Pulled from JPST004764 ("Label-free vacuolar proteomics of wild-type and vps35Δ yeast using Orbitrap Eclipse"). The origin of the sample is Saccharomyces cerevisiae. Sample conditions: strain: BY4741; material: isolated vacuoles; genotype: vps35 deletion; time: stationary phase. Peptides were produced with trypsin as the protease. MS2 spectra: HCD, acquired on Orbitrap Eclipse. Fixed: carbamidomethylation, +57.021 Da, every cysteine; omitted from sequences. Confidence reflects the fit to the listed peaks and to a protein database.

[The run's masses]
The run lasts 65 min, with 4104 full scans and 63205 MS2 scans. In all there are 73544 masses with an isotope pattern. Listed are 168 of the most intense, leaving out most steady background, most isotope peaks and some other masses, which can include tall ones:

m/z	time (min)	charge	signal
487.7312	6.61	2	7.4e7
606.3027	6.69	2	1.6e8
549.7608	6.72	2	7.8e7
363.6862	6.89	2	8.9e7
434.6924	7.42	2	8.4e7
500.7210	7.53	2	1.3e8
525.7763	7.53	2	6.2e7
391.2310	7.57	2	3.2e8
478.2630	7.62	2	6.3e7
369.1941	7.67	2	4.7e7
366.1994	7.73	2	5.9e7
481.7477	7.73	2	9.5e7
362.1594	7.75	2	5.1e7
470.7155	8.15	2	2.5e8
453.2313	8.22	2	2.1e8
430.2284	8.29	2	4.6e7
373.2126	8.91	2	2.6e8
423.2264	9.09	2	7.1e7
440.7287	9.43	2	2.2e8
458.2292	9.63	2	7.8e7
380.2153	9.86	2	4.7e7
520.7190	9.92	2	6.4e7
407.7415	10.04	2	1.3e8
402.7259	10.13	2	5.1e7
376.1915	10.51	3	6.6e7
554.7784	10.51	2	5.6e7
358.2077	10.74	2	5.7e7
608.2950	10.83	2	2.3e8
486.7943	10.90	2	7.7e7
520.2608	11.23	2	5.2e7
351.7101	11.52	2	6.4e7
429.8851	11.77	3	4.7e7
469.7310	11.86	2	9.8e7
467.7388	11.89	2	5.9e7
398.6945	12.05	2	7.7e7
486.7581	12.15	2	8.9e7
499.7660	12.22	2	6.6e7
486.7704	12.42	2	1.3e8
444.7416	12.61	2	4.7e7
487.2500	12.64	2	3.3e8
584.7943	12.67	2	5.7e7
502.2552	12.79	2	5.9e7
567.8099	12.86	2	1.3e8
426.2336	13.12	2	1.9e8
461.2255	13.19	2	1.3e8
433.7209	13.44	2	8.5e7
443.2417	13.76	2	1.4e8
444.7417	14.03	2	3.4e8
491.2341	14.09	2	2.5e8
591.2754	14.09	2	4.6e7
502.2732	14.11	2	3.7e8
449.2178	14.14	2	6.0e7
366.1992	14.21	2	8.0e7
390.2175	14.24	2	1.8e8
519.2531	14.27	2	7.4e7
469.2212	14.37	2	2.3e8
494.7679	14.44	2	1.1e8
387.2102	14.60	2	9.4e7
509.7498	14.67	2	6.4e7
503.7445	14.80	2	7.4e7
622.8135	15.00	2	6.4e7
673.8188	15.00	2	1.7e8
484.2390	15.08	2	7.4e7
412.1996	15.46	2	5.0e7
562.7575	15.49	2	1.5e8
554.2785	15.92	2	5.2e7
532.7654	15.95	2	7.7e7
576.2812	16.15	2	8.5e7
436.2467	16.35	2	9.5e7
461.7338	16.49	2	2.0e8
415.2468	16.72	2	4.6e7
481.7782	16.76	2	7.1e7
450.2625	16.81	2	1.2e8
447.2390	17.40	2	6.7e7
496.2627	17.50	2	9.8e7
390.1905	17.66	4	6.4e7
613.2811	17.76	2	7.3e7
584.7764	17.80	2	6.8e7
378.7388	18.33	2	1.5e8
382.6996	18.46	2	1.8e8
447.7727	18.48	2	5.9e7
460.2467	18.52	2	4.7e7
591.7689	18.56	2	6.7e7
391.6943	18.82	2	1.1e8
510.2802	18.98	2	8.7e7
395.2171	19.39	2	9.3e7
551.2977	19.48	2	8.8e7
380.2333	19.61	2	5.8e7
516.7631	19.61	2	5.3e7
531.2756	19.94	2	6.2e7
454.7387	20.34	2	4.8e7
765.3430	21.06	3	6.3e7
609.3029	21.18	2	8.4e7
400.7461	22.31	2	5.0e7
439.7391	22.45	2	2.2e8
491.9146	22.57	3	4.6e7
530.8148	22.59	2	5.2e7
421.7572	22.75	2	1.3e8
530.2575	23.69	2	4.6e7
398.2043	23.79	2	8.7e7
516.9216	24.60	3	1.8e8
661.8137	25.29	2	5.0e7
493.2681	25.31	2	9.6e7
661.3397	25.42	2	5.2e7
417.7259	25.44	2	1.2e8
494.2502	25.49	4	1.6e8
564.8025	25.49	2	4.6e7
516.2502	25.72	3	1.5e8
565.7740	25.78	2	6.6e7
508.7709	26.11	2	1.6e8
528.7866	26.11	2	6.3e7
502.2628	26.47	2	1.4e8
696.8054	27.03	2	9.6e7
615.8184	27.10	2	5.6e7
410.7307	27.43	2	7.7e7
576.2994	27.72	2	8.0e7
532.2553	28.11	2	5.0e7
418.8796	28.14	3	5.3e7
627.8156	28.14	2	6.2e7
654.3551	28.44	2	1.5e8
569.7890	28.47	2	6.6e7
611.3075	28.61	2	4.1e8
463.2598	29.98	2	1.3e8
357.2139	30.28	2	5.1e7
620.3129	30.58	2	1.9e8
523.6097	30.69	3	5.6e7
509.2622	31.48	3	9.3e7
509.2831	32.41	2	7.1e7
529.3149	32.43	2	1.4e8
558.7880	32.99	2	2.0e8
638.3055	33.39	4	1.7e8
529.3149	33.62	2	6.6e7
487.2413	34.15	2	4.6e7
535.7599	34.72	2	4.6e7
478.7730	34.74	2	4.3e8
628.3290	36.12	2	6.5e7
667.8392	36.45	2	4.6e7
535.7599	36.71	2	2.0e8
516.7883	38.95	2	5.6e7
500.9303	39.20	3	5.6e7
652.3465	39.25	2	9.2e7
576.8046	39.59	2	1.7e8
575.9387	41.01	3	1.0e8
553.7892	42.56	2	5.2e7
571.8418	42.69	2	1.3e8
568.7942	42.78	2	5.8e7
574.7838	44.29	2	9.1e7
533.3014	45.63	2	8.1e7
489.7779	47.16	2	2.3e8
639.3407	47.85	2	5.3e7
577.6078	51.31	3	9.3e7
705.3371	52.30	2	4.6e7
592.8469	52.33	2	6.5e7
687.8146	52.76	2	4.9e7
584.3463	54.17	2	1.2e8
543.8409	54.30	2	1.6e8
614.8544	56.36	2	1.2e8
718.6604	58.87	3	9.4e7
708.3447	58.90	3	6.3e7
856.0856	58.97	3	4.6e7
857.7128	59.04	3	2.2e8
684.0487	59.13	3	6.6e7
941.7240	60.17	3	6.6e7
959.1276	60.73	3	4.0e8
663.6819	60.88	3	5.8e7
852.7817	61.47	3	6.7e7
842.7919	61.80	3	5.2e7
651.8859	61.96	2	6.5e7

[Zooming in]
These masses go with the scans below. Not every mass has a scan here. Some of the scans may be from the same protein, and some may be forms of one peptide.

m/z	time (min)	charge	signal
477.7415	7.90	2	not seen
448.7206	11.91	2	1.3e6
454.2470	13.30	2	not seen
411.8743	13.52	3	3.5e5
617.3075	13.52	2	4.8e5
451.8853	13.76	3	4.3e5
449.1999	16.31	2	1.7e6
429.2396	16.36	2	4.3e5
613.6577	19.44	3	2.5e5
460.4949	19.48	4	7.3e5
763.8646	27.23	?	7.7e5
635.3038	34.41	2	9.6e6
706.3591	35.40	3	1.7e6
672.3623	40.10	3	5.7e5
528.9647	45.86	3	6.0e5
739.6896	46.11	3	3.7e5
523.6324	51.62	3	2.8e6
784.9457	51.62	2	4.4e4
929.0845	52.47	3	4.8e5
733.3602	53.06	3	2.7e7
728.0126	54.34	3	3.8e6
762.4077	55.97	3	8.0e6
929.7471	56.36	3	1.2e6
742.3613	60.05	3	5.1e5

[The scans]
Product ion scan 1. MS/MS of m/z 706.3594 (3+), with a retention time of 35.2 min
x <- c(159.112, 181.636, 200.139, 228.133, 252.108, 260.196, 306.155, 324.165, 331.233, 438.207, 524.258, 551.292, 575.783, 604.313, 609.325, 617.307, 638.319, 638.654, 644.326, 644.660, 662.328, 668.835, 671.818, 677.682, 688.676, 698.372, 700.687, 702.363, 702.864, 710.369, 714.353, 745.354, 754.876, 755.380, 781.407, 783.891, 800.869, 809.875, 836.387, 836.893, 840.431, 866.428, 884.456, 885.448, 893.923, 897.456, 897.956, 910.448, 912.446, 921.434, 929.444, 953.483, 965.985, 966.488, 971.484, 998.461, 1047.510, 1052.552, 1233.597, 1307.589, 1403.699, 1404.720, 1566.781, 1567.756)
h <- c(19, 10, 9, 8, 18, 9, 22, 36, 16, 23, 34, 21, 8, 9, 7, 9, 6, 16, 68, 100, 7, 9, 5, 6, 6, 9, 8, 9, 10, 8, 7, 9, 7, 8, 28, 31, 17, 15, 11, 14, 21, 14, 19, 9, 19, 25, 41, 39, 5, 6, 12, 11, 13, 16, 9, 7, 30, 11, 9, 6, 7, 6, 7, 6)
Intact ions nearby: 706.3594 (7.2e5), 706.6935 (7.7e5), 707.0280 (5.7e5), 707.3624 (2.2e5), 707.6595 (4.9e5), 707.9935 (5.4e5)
Fragment assignments:
644.660	y17^3+ iso1
644.326	y17^3+
897.956	y16^2+ iso1
910.448	y8
324.165	b3
524.258	y9^2+
783.891	y14^2+
1047.510	y9
781.407	y7
897.456	y16^2+
438.207	b4
306.155	b3-H2O
551.292	b5
840.431	y15^2+
884.456	b8
893.923	b16^2+
159.112	a2
252.108	internal HN
966.488	y17^2+ iso1
331.233	y3
965.985	y17^2+
929.444	b17^2+
1052.552	b10-H2O
953.483	b9-H2O
702.864	y13^2+ iso1
200.139	internal NI-CO
702.363	y13^2+
971.484	b9
604.313	b11^2+
1233.597	y11
617.307	y11^2+
260.196	y2
668.835	b12^2+
755.380	b14^2+ iso1
700.687	p-NH3^3+
710.369	y6
228.133	internal NI
714.353	b6
754.876	b14^2+
1566.781	y14
609.325	y5
1403.699	y13
Match: SVHNIYGLSVHEATYDAIK
Assignment confidence: confident, 99%

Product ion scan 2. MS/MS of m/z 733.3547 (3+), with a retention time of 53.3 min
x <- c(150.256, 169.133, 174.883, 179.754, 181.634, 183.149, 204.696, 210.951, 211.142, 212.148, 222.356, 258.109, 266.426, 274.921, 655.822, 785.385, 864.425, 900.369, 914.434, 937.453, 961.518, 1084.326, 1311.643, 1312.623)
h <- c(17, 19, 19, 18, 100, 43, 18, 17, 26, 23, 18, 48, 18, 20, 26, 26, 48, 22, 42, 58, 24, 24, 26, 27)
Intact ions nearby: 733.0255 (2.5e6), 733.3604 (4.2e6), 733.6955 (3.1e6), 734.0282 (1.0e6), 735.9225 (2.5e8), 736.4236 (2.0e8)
Fragment assignments: no ion series assigned
Match: unassigned

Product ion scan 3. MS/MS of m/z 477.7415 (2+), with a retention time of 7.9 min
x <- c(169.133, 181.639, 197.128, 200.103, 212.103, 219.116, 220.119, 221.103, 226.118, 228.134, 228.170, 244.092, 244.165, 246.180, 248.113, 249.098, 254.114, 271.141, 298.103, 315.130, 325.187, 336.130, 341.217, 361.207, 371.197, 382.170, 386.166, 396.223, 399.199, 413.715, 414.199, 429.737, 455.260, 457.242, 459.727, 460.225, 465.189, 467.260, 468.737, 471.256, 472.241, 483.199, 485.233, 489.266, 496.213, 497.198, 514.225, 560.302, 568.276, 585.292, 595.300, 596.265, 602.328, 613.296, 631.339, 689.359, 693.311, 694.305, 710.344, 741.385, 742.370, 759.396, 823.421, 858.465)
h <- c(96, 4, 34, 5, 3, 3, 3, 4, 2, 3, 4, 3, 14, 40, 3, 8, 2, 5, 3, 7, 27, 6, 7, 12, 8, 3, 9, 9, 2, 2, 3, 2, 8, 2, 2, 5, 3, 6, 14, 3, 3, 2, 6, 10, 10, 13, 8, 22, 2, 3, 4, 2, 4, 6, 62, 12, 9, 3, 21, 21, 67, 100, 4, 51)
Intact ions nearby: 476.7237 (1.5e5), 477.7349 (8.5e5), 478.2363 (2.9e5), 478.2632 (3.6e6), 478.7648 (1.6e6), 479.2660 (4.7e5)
Fragment assignments:
468.737	p-H2O^2+
244.165	y2
689.359	y6
693.311	b6-H2O
455.260	y4
249.098	b2-NH3
336.130	b3-NH3
602.328	y5
248.113	b2-H2O
228.134	y4^2+
483.199	b4-NH3
413.715	y7^2+
Match: QHSFPNPK
Assignment confidence: probable, 90%

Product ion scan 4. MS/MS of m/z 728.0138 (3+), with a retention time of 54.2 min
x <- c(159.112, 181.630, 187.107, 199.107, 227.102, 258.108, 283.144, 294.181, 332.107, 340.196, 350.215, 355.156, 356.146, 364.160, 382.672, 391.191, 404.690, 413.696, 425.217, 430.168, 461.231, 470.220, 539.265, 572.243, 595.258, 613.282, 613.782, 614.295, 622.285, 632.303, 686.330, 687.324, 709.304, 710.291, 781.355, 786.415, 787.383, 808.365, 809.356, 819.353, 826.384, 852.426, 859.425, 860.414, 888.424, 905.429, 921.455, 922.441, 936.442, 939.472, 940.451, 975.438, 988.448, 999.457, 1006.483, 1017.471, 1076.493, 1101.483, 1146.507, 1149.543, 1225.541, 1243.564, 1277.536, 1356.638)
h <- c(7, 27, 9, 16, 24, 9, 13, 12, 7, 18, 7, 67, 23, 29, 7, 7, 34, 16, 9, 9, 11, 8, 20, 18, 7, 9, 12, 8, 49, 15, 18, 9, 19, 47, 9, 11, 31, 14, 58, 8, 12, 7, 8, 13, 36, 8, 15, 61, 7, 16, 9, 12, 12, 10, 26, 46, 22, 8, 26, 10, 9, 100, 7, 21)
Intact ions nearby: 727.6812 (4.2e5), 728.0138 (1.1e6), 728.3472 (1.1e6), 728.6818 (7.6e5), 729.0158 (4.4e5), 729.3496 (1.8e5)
Fragment assignments:
1243.564	y10
355.156	b6-H2O^2+
922.441	b8-NH3
809.356	b7-NH3
622.285	y10^2+
710.291	b6-NH3
1017.471	y8
888.424	y7
404.690	b7-H2O^2+
787.383	y6
364.160	b6^2+
1146.507	y9
227.102	internal PE
356.146	internal PEE
1356.638	y11
539.265	y4
709.304	b6-H2O
572.243	b5-H2O
686.330	y5
413.696	b7^2+
199.107	internal PE-CO
939.472	b8
921.455	b8-H2O
808.365	b7-H2O
613.782	y10-NH3^2+
826.384	b7
294.181	y2
461.231	b8-H2O^2+
999.457	y8-H2O
613.282	y10-H2O^2+
425.217	y3
258.108	b2
1225.541	y10-H2O
350.215	internal HVL
Match: QENFAHVLPEETTFNMFK
Assignment confidence: confident, 99%

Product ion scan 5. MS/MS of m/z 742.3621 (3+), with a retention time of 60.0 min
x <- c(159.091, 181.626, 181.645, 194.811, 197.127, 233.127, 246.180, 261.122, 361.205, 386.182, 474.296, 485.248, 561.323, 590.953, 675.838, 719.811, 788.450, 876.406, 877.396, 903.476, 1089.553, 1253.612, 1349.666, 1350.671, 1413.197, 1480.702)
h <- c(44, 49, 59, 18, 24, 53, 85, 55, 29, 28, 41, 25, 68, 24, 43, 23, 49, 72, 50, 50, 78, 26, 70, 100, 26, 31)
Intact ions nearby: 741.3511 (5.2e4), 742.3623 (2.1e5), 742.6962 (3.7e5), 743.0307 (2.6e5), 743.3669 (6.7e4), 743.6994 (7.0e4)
Fragment assignments:
1350.671	y11 iso1
246.180	y2
1089.553	y9
876.406	b7
1349.666	y11
561.323	y5
261.122	b2
233.127	a2
903.476	y8
788.450	y7
159.091	imm. W
474.296	y4
1480.702	y12
361.205	y3
386.182	internal TFH
485.248	internal VTFH
197.127	internal PV
Match: YPVTFHMPYWDNISIDVK
Assignment confidence: confident, 99%

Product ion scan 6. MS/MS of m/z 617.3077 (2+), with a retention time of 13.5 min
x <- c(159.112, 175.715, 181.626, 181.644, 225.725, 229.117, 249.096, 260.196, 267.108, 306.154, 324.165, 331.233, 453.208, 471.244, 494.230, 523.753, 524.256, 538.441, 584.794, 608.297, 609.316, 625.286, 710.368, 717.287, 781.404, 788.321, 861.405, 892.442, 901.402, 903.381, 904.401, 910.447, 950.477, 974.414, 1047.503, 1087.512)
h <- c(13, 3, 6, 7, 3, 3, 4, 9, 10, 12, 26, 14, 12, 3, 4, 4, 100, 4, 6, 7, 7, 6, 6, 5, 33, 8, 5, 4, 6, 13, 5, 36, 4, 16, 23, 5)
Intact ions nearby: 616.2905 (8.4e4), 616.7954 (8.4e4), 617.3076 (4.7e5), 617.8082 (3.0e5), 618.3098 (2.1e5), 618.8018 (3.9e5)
Against scan 1, this peptide measures about 883.46 Da lighter. Recurring here: that scan's b3, y2, y3, y5, y6, y7, y8 and y9.
Fragment assignments:
910.447	y8
781.404	y7
324.165	b3
1047.503	y9
974.414	b9
331.233	y3
159.112	a2
903.381	b8
453.208	b4
306.154	b3-H2O
267.108	internal HE
260.196	y2
608.297	p-H2O^2+
609.316	y5
625.286	b6
710.368	y6
1087.512	b10
892.442	y8-H2O
249.096	internal HE-H2O
Match: SVHEATYDAIK
Assignment confidence: confident, 99%

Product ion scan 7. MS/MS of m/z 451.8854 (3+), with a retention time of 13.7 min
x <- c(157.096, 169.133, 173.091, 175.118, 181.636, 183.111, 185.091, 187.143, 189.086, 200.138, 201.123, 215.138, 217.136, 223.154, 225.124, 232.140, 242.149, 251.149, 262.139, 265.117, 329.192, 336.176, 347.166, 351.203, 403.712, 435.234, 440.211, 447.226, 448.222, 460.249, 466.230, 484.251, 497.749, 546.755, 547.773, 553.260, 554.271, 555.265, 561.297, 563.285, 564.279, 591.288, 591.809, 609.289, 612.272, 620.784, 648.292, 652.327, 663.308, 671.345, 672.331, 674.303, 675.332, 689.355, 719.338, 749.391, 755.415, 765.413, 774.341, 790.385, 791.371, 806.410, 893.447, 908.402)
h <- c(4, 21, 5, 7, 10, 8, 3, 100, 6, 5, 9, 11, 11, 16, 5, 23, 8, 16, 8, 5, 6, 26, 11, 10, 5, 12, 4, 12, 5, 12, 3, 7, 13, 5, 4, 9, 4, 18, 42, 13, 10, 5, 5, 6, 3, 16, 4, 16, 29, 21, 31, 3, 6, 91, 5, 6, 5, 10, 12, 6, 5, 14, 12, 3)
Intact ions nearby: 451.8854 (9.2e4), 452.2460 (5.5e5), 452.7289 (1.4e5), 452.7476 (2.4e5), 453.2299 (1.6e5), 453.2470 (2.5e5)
Fragment assignments:
555.265	y10^2+
620.784	y11^2+
806.410	y7
497.749	y9^2+
447.226	y8^2+
893.447	y8
435.234	y3
217.136	a2
564.279	y4
175.118	y1
749.391	y6
790.385	b8
546.755	y10-NH3^2+
403.712	y7^2+
612.272	y11-NH3^2+
Match: LMDTSGGKEPYR
Assignment confidence: confident, 99%

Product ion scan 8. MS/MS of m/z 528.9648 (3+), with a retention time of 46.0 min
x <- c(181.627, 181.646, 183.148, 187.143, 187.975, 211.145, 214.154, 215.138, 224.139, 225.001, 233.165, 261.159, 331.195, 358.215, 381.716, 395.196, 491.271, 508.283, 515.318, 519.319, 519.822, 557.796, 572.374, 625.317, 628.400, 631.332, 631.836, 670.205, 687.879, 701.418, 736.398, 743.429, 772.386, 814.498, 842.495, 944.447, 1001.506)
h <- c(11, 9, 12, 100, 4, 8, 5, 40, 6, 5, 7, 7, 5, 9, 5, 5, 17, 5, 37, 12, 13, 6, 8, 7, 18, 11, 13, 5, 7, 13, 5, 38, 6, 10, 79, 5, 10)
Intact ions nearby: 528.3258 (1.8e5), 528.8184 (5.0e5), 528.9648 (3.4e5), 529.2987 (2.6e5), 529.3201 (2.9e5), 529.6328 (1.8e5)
Fragment assignments:
491.271	y13^3+
631.836	y11^2+ iso1
183.148	a2
631.332	y11^2+
1001.506	y9
211.145	b2
687.879	y12^2+
557.796	y10^2+
395.196	y3
508.283	y4
736.398	y13^2+
331.195	y3-CH4SO
Match: IPLFIEGGHIITM[+15.9949]K
Assignment confidence: probable, 90%

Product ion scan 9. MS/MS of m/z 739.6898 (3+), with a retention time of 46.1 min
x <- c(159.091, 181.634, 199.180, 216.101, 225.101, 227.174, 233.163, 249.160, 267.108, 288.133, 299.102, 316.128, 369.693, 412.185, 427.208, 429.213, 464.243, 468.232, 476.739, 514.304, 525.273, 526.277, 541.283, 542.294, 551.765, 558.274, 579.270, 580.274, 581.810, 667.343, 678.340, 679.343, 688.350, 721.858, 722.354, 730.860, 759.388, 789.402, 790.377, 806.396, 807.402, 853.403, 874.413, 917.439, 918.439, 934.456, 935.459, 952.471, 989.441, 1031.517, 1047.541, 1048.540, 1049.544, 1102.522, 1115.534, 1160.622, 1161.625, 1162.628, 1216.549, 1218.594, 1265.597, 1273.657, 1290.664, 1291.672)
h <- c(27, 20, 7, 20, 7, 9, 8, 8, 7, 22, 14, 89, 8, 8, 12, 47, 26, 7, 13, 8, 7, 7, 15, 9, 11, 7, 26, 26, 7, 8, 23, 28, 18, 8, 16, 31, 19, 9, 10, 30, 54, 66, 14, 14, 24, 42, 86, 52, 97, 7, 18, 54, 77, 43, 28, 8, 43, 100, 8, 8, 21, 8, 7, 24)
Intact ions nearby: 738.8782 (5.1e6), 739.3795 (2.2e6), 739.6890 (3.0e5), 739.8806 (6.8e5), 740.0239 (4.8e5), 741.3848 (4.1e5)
Fragment assignments: no ion series assigned
Match: unknown
Several fragments fit a peptide of similar m/z: WELLQQVDTSTR, 2+, precursor 738.37. Ions: b2 316.128, b3 429.213, y4 464.243, b4 542.294, y5 579.270, y6 678.340, y7 806.396, y8 934.456, y9 1047.541, y10 1160.622

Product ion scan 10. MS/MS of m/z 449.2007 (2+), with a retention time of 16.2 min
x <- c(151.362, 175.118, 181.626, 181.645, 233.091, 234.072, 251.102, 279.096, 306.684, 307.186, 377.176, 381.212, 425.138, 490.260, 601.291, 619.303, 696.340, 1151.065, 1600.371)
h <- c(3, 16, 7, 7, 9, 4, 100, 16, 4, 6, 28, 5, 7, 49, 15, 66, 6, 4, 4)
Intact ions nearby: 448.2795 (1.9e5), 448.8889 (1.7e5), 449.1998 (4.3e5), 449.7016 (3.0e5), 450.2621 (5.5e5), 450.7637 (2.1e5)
Fragment assignments:
251.102	a2
619.303	y5
490.260	y4
377.176	y3
175.118	y1
279.096	b2
601.291	y5-H2O
Match: DYEISDR
Assignment confidence: confident, 99%

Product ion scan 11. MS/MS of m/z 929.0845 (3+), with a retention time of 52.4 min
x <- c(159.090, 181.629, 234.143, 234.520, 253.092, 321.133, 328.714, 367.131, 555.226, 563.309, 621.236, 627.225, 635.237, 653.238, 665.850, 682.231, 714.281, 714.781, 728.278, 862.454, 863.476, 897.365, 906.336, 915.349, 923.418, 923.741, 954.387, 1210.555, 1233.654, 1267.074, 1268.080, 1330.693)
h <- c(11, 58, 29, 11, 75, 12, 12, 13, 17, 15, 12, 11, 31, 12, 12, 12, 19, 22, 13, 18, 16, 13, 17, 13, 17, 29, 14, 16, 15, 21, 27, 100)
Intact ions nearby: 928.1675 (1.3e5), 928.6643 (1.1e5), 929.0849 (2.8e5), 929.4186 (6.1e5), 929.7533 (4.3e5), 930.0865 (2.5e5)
Fragment assignments:
1330.693	y12
253.092	b2
635.237	b11^2+
234.143	y2
1267.074	y22^2+
862.454	y7
923.418	p-NH3^3+
555.226	b10^2+
563.309	y5
1233.654	y11
954.387	b9-H2O
728.278	b12^2+
897.365	b8-H2O
367.131	b3
915.349	b8
653.238	b6
665.850	y12^2+
159.090	imm. W
Match: DHNGNDYVGHCWPGNSIWIDTISK
Assignment confidence: probable, 90%

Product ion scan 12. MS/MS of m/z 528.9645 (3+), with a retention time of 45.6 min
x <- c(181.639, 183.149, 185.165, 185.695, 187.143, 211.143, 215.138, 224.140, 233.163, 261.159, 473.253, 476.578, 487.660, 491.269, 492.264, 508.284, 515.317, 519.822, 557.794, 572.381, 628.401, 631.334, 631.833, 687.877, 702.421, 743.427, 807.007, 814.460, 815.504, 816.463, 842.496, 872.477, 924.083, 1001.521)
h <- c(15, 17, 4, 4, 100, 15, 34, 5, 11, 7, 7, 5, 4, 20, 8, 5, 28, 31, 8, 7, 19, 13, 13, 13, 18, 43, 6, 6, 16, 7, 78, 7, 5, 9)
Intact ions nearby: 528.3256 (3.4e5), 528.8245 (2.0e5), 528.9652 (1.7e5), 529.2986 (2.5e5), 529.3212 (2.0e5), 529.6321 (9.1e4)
Same precursor as scan 8 and at about the same time. Recurring here: that scan's b2, y4, y9, y10^2+, y11^2+, y12^2+ and y13^3+.
Fragment assignments:
491.269	y13^3+
183.149	a2
211.143	b2
687.877	y12^2+
631.833	y11^2+ iso1
631.334	y11^2+
1001.521	y9
557.794	y10^2+
872.477	y8
508.284	y4
Match: IPLFIEGGHIITM[+15.9949]K
Assignment confidence: probable, 90%

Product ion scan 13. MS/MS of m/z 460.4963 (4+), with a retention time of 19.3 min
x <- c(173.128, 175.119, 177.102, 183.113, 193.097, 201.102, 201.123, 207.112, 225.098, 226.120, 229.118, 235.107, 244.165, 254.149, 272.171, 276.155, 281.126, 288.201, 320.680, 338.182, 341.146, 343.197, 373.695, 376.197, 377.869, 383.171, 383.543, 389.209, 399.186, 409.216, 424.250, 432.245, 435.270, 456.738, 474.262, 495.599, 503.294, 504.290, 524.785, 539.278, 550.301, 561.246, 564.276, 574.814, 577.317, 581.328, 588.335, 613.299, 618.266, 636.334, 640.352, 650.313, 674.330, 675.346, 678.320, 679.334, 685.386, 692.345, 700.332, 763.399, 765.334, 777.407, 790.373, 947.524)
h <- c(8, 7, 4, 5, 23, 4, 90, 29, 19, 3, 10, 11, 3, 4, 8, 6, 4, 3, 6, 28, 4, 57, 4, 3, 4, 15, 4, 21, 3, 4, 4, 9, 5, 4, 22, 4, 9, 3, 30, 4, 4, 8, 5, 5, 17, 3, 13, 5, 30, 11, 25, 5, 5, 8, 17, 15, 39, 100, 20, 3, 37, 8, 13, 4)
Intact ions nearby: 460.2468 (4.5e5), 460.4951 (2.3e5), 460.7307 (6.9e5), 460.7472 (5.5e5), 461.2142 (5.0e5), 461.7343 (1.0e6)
Fragment assignments:
524.785	y9^2+
338.182	b3
640.352	y5
474.262	y8^2+
389.209	y6^2+
225.098	b2
678.320	b6
503.294	y4
777.407	y6
175.119	y1
320.680	y5^2+
564.276	b5
341.146	internal PEN
947.524	y8
581.328	y10^2+
288.201	y2
Match: SHIPENLTGIHHNTLR
Assignment confidence: confident, 99%

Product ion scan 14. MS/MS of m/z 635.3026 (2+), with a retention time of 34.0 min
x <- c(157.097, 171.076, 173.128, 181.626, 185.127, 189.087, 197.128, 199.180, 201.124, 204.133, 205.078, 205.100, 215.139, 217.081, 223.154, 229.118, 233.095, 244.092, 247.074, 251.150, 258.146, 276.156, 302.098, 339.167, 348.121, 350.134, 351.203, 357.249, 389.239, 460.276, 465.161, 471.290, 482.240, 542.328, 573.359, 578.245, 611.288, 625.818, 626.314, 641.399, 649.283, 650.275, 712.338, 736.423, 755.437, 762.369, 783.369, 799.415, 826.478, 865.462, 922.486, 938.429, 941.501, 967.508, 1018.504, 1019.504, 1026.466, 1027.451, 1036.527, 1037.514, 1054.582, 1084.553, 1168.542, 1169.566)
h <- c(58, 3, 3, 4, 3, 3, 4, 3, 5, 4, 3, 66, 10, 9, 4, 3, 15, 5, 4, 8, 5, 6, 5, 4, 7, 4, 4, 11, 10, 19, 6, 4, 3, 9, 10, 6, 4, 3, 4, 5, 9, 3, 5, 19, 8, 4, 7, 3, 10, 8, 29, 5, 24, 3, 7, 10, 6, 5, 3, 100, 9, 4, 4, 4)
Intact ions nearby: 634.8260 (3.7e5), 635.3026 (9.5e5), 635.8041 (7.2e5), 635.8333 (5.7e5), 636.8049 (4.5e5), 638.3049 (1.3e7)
Fragment assignments: no ion series assigned
Match: none found
Several fragments fit a peptide of similar m/z: TDIDANVANPLK, 2+, precursor 635.83. Ions: b2 217.081, y3 357.249, y4 471.290, y5 542.328, y6 641.399, y7 755.437, y8 826.478, y9 941.501, y10 1054.582

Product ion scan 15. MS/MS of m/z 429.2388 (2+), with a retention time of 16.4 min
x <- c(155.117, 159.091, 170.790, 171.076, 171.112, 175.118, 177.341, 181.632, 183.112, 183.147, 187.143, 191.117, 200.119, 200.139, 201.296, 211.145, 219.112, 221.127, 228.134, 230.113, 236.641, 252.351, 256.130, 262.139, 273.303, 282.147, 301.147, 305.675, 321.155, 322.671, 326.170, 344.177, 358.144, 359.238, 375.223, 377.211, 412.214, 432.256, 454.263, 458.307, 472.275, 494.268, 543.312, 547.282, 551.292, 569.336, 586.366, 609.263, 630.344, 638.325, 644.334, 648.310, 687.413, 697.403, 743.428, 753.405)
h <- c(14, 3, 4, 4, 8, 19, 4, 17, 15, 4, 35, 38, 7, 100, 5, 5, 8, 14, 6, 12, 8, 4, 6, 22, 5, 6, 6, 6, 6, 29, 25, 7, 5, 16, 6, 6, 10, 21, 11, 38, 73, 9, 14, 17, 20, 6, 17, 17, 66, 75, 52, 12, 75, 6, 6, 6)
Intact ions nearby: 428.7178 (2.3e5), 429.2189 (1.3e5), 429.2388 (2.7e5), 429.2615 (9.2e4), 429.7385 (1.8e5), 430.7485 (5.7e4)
Fragment assignments:
200.139	a2
472.275	y4
630.344	y6
326.170	internal PLD
262.139	y2
543.312	y5
454.263	y4-H2O
236.641	y4^2+
228.134	b2
743.428	y7
375.223	y3
256.130	internal SAP
Match: NISAPLDK
Assignment confidence: confident, 99%
Likely co-fragmented peptide: AVTQVAIR, 2+, precursor 429.26. Ions: b2 171.112, y1 175.118, y3 359.238, y4 458.307, y5 586.366, y6 687.413

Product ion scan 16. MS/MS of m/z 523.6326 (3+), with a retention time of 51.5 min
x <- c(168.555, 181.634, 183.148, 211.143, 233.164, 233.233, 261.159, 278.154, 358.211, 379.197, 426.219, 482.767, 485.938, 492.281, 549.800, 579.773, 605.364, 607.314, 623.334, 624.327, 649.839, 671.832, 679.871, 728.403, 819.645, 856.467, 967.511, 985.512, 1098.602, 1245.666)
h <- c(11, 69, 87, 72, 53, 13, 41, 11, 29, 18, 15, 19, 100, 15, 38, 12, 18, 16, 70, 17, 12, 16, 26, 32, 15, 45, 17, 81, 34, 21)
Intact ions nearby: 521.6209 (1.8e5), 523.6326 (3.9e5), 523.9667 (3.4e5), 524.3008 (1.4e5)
Compared with scan 12, the neutral mass is about 16.00 Da lighter. The peaks in common include that scan's b2. Shifted by that mass, divided by the ion's charge: that scan's y4 to 492.281, y8 to 856.467, y9 to 985.512, y10^2+ to 549.800, y11^2+ to 623.334.
Fragment assignments:
485.938	y13^3+
183.148	a2
985.512	y9
211.143	b2
623.334	y11^2+
233.164	internal LF-CO
856.467	y8
261.159	internal LF
549.800	y10^2+
1098.602	y10
728.403	y13^2+
358.211	internal PLF
679.871	y12^2+
1245.666	y11
482.767	b9^2+
379.197	y3
605.364	y5
967.511	y9-H2O
492.281	y4
278.154	y2
Match: IPLFIEGGHIITMK
Assignment confidence: confident, 99%

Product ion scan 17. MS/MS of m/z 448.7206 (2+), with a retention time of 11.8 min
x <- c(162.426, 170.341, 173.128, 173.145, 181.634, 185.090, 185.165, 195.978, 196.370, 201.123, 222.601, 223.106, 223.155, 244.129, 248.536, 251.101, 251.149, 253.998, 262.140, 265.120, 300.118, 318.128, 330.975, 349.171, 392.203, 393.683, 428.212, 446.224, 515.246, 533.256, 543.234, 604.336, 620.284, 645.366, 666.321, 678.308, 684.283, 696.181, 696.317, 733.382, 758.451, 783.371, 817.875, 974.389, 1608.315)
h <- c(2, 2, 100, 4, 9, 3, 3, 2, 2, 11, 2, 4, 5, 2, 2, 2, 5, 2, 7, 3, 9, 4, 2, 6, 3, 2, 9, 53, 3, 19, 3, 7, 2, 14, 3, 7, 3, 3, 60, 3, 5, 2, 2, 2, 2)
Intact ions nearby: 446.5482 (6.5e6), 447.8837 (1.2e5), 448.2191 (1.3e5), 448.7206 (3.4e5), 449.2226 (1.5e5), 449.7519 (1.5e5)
Fragment assignments:
173.128	a2
696.317	y6
446.224	y4
533.256	y5
201.123	b2
300.118	internal PSD
428.212	y4-H2O
678.308	y6-H2O
262.140	y2
349.171	y3
223.106	internal YS-CO
185.090	internal SP
515.246	y5-H2O
251.101	internal YS
244.129	y2-H2O
Match: SIYSPSDK
Assignment confidence: confident, 99%

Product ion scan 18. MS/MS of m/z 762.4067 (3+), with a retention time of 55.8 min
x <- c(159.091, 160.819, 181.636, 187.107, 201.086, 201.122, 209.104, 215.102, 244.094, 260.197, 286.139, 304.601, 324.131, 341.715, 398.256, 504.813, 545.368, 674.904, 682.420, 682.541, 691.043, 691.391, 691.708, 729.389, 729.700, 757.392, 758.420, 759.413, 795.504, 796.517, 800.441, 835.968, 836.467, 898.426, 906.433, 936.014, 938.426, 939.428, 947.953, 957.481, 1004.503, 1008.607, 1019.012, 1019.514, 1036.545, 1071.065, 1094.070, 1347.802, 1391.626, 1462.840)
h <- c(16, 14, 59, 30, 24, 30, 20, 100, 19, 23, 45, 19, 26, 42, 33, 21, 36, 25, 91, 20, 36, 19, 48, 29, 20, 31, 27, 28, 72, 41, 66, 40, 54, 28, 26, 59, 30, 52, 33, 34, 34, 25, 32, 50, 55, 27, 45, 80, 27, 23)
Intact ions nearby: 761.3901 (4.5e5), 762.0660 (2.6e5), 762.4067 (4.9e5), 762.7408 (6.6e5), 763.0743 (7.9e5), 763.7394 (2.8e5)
Fragment assignments:
215.102	b2
682.420	y6
1347.802	y12
795.504	y7
800.441	y14^2+
936.014	y17^2+
836.467	y15^2+ iso1
286.139	b3
341.715	y6^2+
835.968	y15^2+
691.043	y19^3+
545.368	y5
1004.503	b19-H2O^2+
947.953	b18-H2O^2+
398.256	y7^2+
938.426	b9
187.107	a2
201.122	internal SI
1391.626	b13
906.433	b17^2+
324.131	internal AHD
1008.607	y9
201.086	internal AE
260.197	y2
1462.840	y13
504.813	y9^2+
209.104	internal AH
244.094	internal EN
Match: VDAESIAHDPLENVLHATIIK
Assignment confidence: confident, 99%

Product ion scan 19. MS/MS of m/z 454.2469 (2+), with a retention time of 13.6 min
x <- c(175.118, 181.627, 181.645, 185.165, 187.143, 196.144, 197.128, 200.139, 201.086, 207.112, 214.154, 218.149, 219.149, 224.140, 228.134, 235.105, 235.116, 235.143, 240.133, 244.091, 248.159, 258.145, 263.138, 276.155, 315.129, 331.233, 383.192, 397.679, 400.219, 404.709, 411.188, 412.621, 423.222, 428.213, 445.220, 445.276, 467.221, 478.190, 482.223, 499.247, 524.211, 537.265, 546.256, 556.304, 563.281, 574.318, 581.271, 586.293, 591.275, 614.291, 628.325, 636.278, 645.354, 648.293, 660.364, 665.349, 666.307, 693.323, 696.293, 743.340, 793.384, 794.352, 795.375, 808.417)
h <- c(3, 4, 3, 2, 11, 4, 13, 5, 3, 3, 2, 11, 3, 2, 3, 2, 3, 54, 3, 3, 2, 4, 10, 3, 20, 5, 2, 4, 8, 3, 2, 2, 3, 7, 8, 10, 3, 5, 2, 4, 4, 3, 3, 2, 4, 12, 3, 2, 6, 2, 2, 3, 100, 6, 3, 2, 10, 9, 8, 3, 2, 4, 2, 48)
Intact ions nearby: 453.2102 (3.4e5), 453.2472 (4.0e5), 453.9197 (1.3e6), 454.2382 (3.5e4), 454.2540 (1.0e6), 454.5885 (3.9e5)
Fragment assignments:
645.354	y6
235.143	a2
808.417	y7
315.129	internal AEN
574.318	y5
218.149	y2
263.138	b2
445.276	y4
428.213	internal AENI
331.233	y3
478.190	internal YAEN
200.139	y2-H2O
201.086	internal AE
207.112	internal YA-CO
228.134	internal NI
244.091	internal EN
404.709	y7^2+
235.105	internal YA
556.304	y5-H2O
628.325	y6-NH3
Match: VYAENIAK
Assignment confidence: confident, 99%

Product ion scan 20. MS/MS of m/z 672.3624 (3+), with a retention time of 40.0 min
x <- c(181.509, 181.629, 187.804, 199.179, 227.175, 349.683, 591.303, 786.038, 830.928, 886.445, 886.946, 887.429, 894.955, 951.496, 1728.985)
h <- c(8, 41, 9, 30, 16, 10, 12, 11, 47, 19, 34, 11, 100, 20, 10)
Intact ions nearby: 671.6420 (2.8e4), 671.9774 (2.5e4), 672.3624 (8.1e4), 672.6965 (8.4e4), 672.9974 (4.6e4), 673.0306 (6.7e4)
Fragment assignments: no ion series assigned
Match: unidentified

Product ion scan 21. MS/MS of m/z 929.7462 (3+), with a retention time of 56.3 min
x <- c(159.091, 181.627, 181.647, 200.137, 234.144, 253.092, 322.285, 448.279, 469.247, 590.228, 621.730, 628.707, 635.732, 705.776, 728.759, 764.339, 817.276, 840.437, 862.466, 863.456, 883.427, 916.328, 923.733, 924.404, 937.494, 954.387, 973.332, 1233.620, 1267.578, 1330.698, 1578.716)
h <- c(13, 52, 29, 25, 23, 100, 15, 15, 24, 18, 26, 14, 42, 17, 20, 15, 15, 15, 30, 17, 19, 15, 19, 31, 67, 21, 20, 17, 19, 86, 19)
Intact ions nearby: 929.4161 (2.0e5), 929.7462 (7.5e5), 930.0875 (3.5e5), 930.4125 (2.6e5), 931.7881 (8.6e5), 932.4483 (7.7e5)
Fragment assignments:
253.092	b2
1330.698	y12
635.732	b11^2+
862.466	y7
234.144	y2
954.387	b17-NH3^2+
728.759	b12^2+
1267.578	y22^2+
923.733	p-NH3^3+
448.279	y4
817.276	b7
916.328	b8
159.091	imm. W
Match: DHN[+0.9840]GNDYVGHCWPGNSIWIDTISK isolated at M+1
Assignment confidence: likely, 75%
Also possible: DHNGN[+0.9840]DYVGHCWPGNSIWIDTISK isolated at M+1, unlikely, 15%

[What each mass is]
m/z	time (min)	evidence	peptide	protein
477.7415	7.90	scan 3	QHSFPNPK	ROT2
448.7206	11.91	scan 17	SIYSPSDK	ROT2
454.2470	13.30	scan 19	VYAENIAK	ROT2
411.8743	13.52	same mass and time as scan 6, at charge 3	SVHEATYDAIK	ROT2
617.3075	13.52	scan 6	SVHEATYDAIK	ROT2
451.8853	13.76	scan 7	LMDTSGGKEPYR	ROT2
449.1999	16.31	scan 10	DYEISDR	ROT2
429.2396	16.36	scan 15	NISAPLDK	ROT2
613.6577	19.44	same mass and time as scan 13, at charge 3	SHIPENLTGIHHNTLR	ROT2
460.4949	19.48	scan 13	SHIPENLTGIHHNTLR	ROT2
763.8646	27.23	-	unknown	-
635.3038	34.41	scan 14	unknown	-
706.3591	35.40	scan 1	SVHNIYGLSVHEATYDAIK	ROT2
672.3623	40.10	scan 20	unknown	-
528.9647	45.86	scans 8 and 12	IPLFIEGGHIITM[+15.9949]K	ROT2
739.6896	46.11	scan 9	unknown	-
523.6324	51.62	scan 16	IPLFIEGGHIITMK	ROT2
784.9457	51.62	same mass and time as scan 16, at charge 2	IPLFIEGGHIITMK	ROT2
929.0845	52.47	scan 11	DHNGNDYVGHCWPGNSIWIDTISK	ROT2
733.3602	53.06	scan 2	unknown	-
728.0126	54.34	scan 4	QENFAHVLPEETTFNMFK	ROT2
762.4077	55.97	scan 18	VDAESIAHDPLENVLHATIIK	ROT2
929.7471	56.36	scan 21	DHN[+0.9840]GNDYVGHCWPGNSIWIDTISK isolated at M+1 (uncertain)	ROT2
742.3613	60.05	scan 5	YPVTFHMPYWDNISIDVK	CMK2

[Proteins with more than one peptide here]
- Scans 1, 3, 4, 6, 7, 8, 10, 11, 12, 13, 15, 16, 17, 18, 19 and 21: 13 peptides of Glucosidase 2 subunit alpha (ROT2, P38138). These scans cover residues 40-47, 55-75, 224-241, 283-294, 439-446, 470-476, 486-509, 565-591, 791-812 and 875-890 of its 954 residues.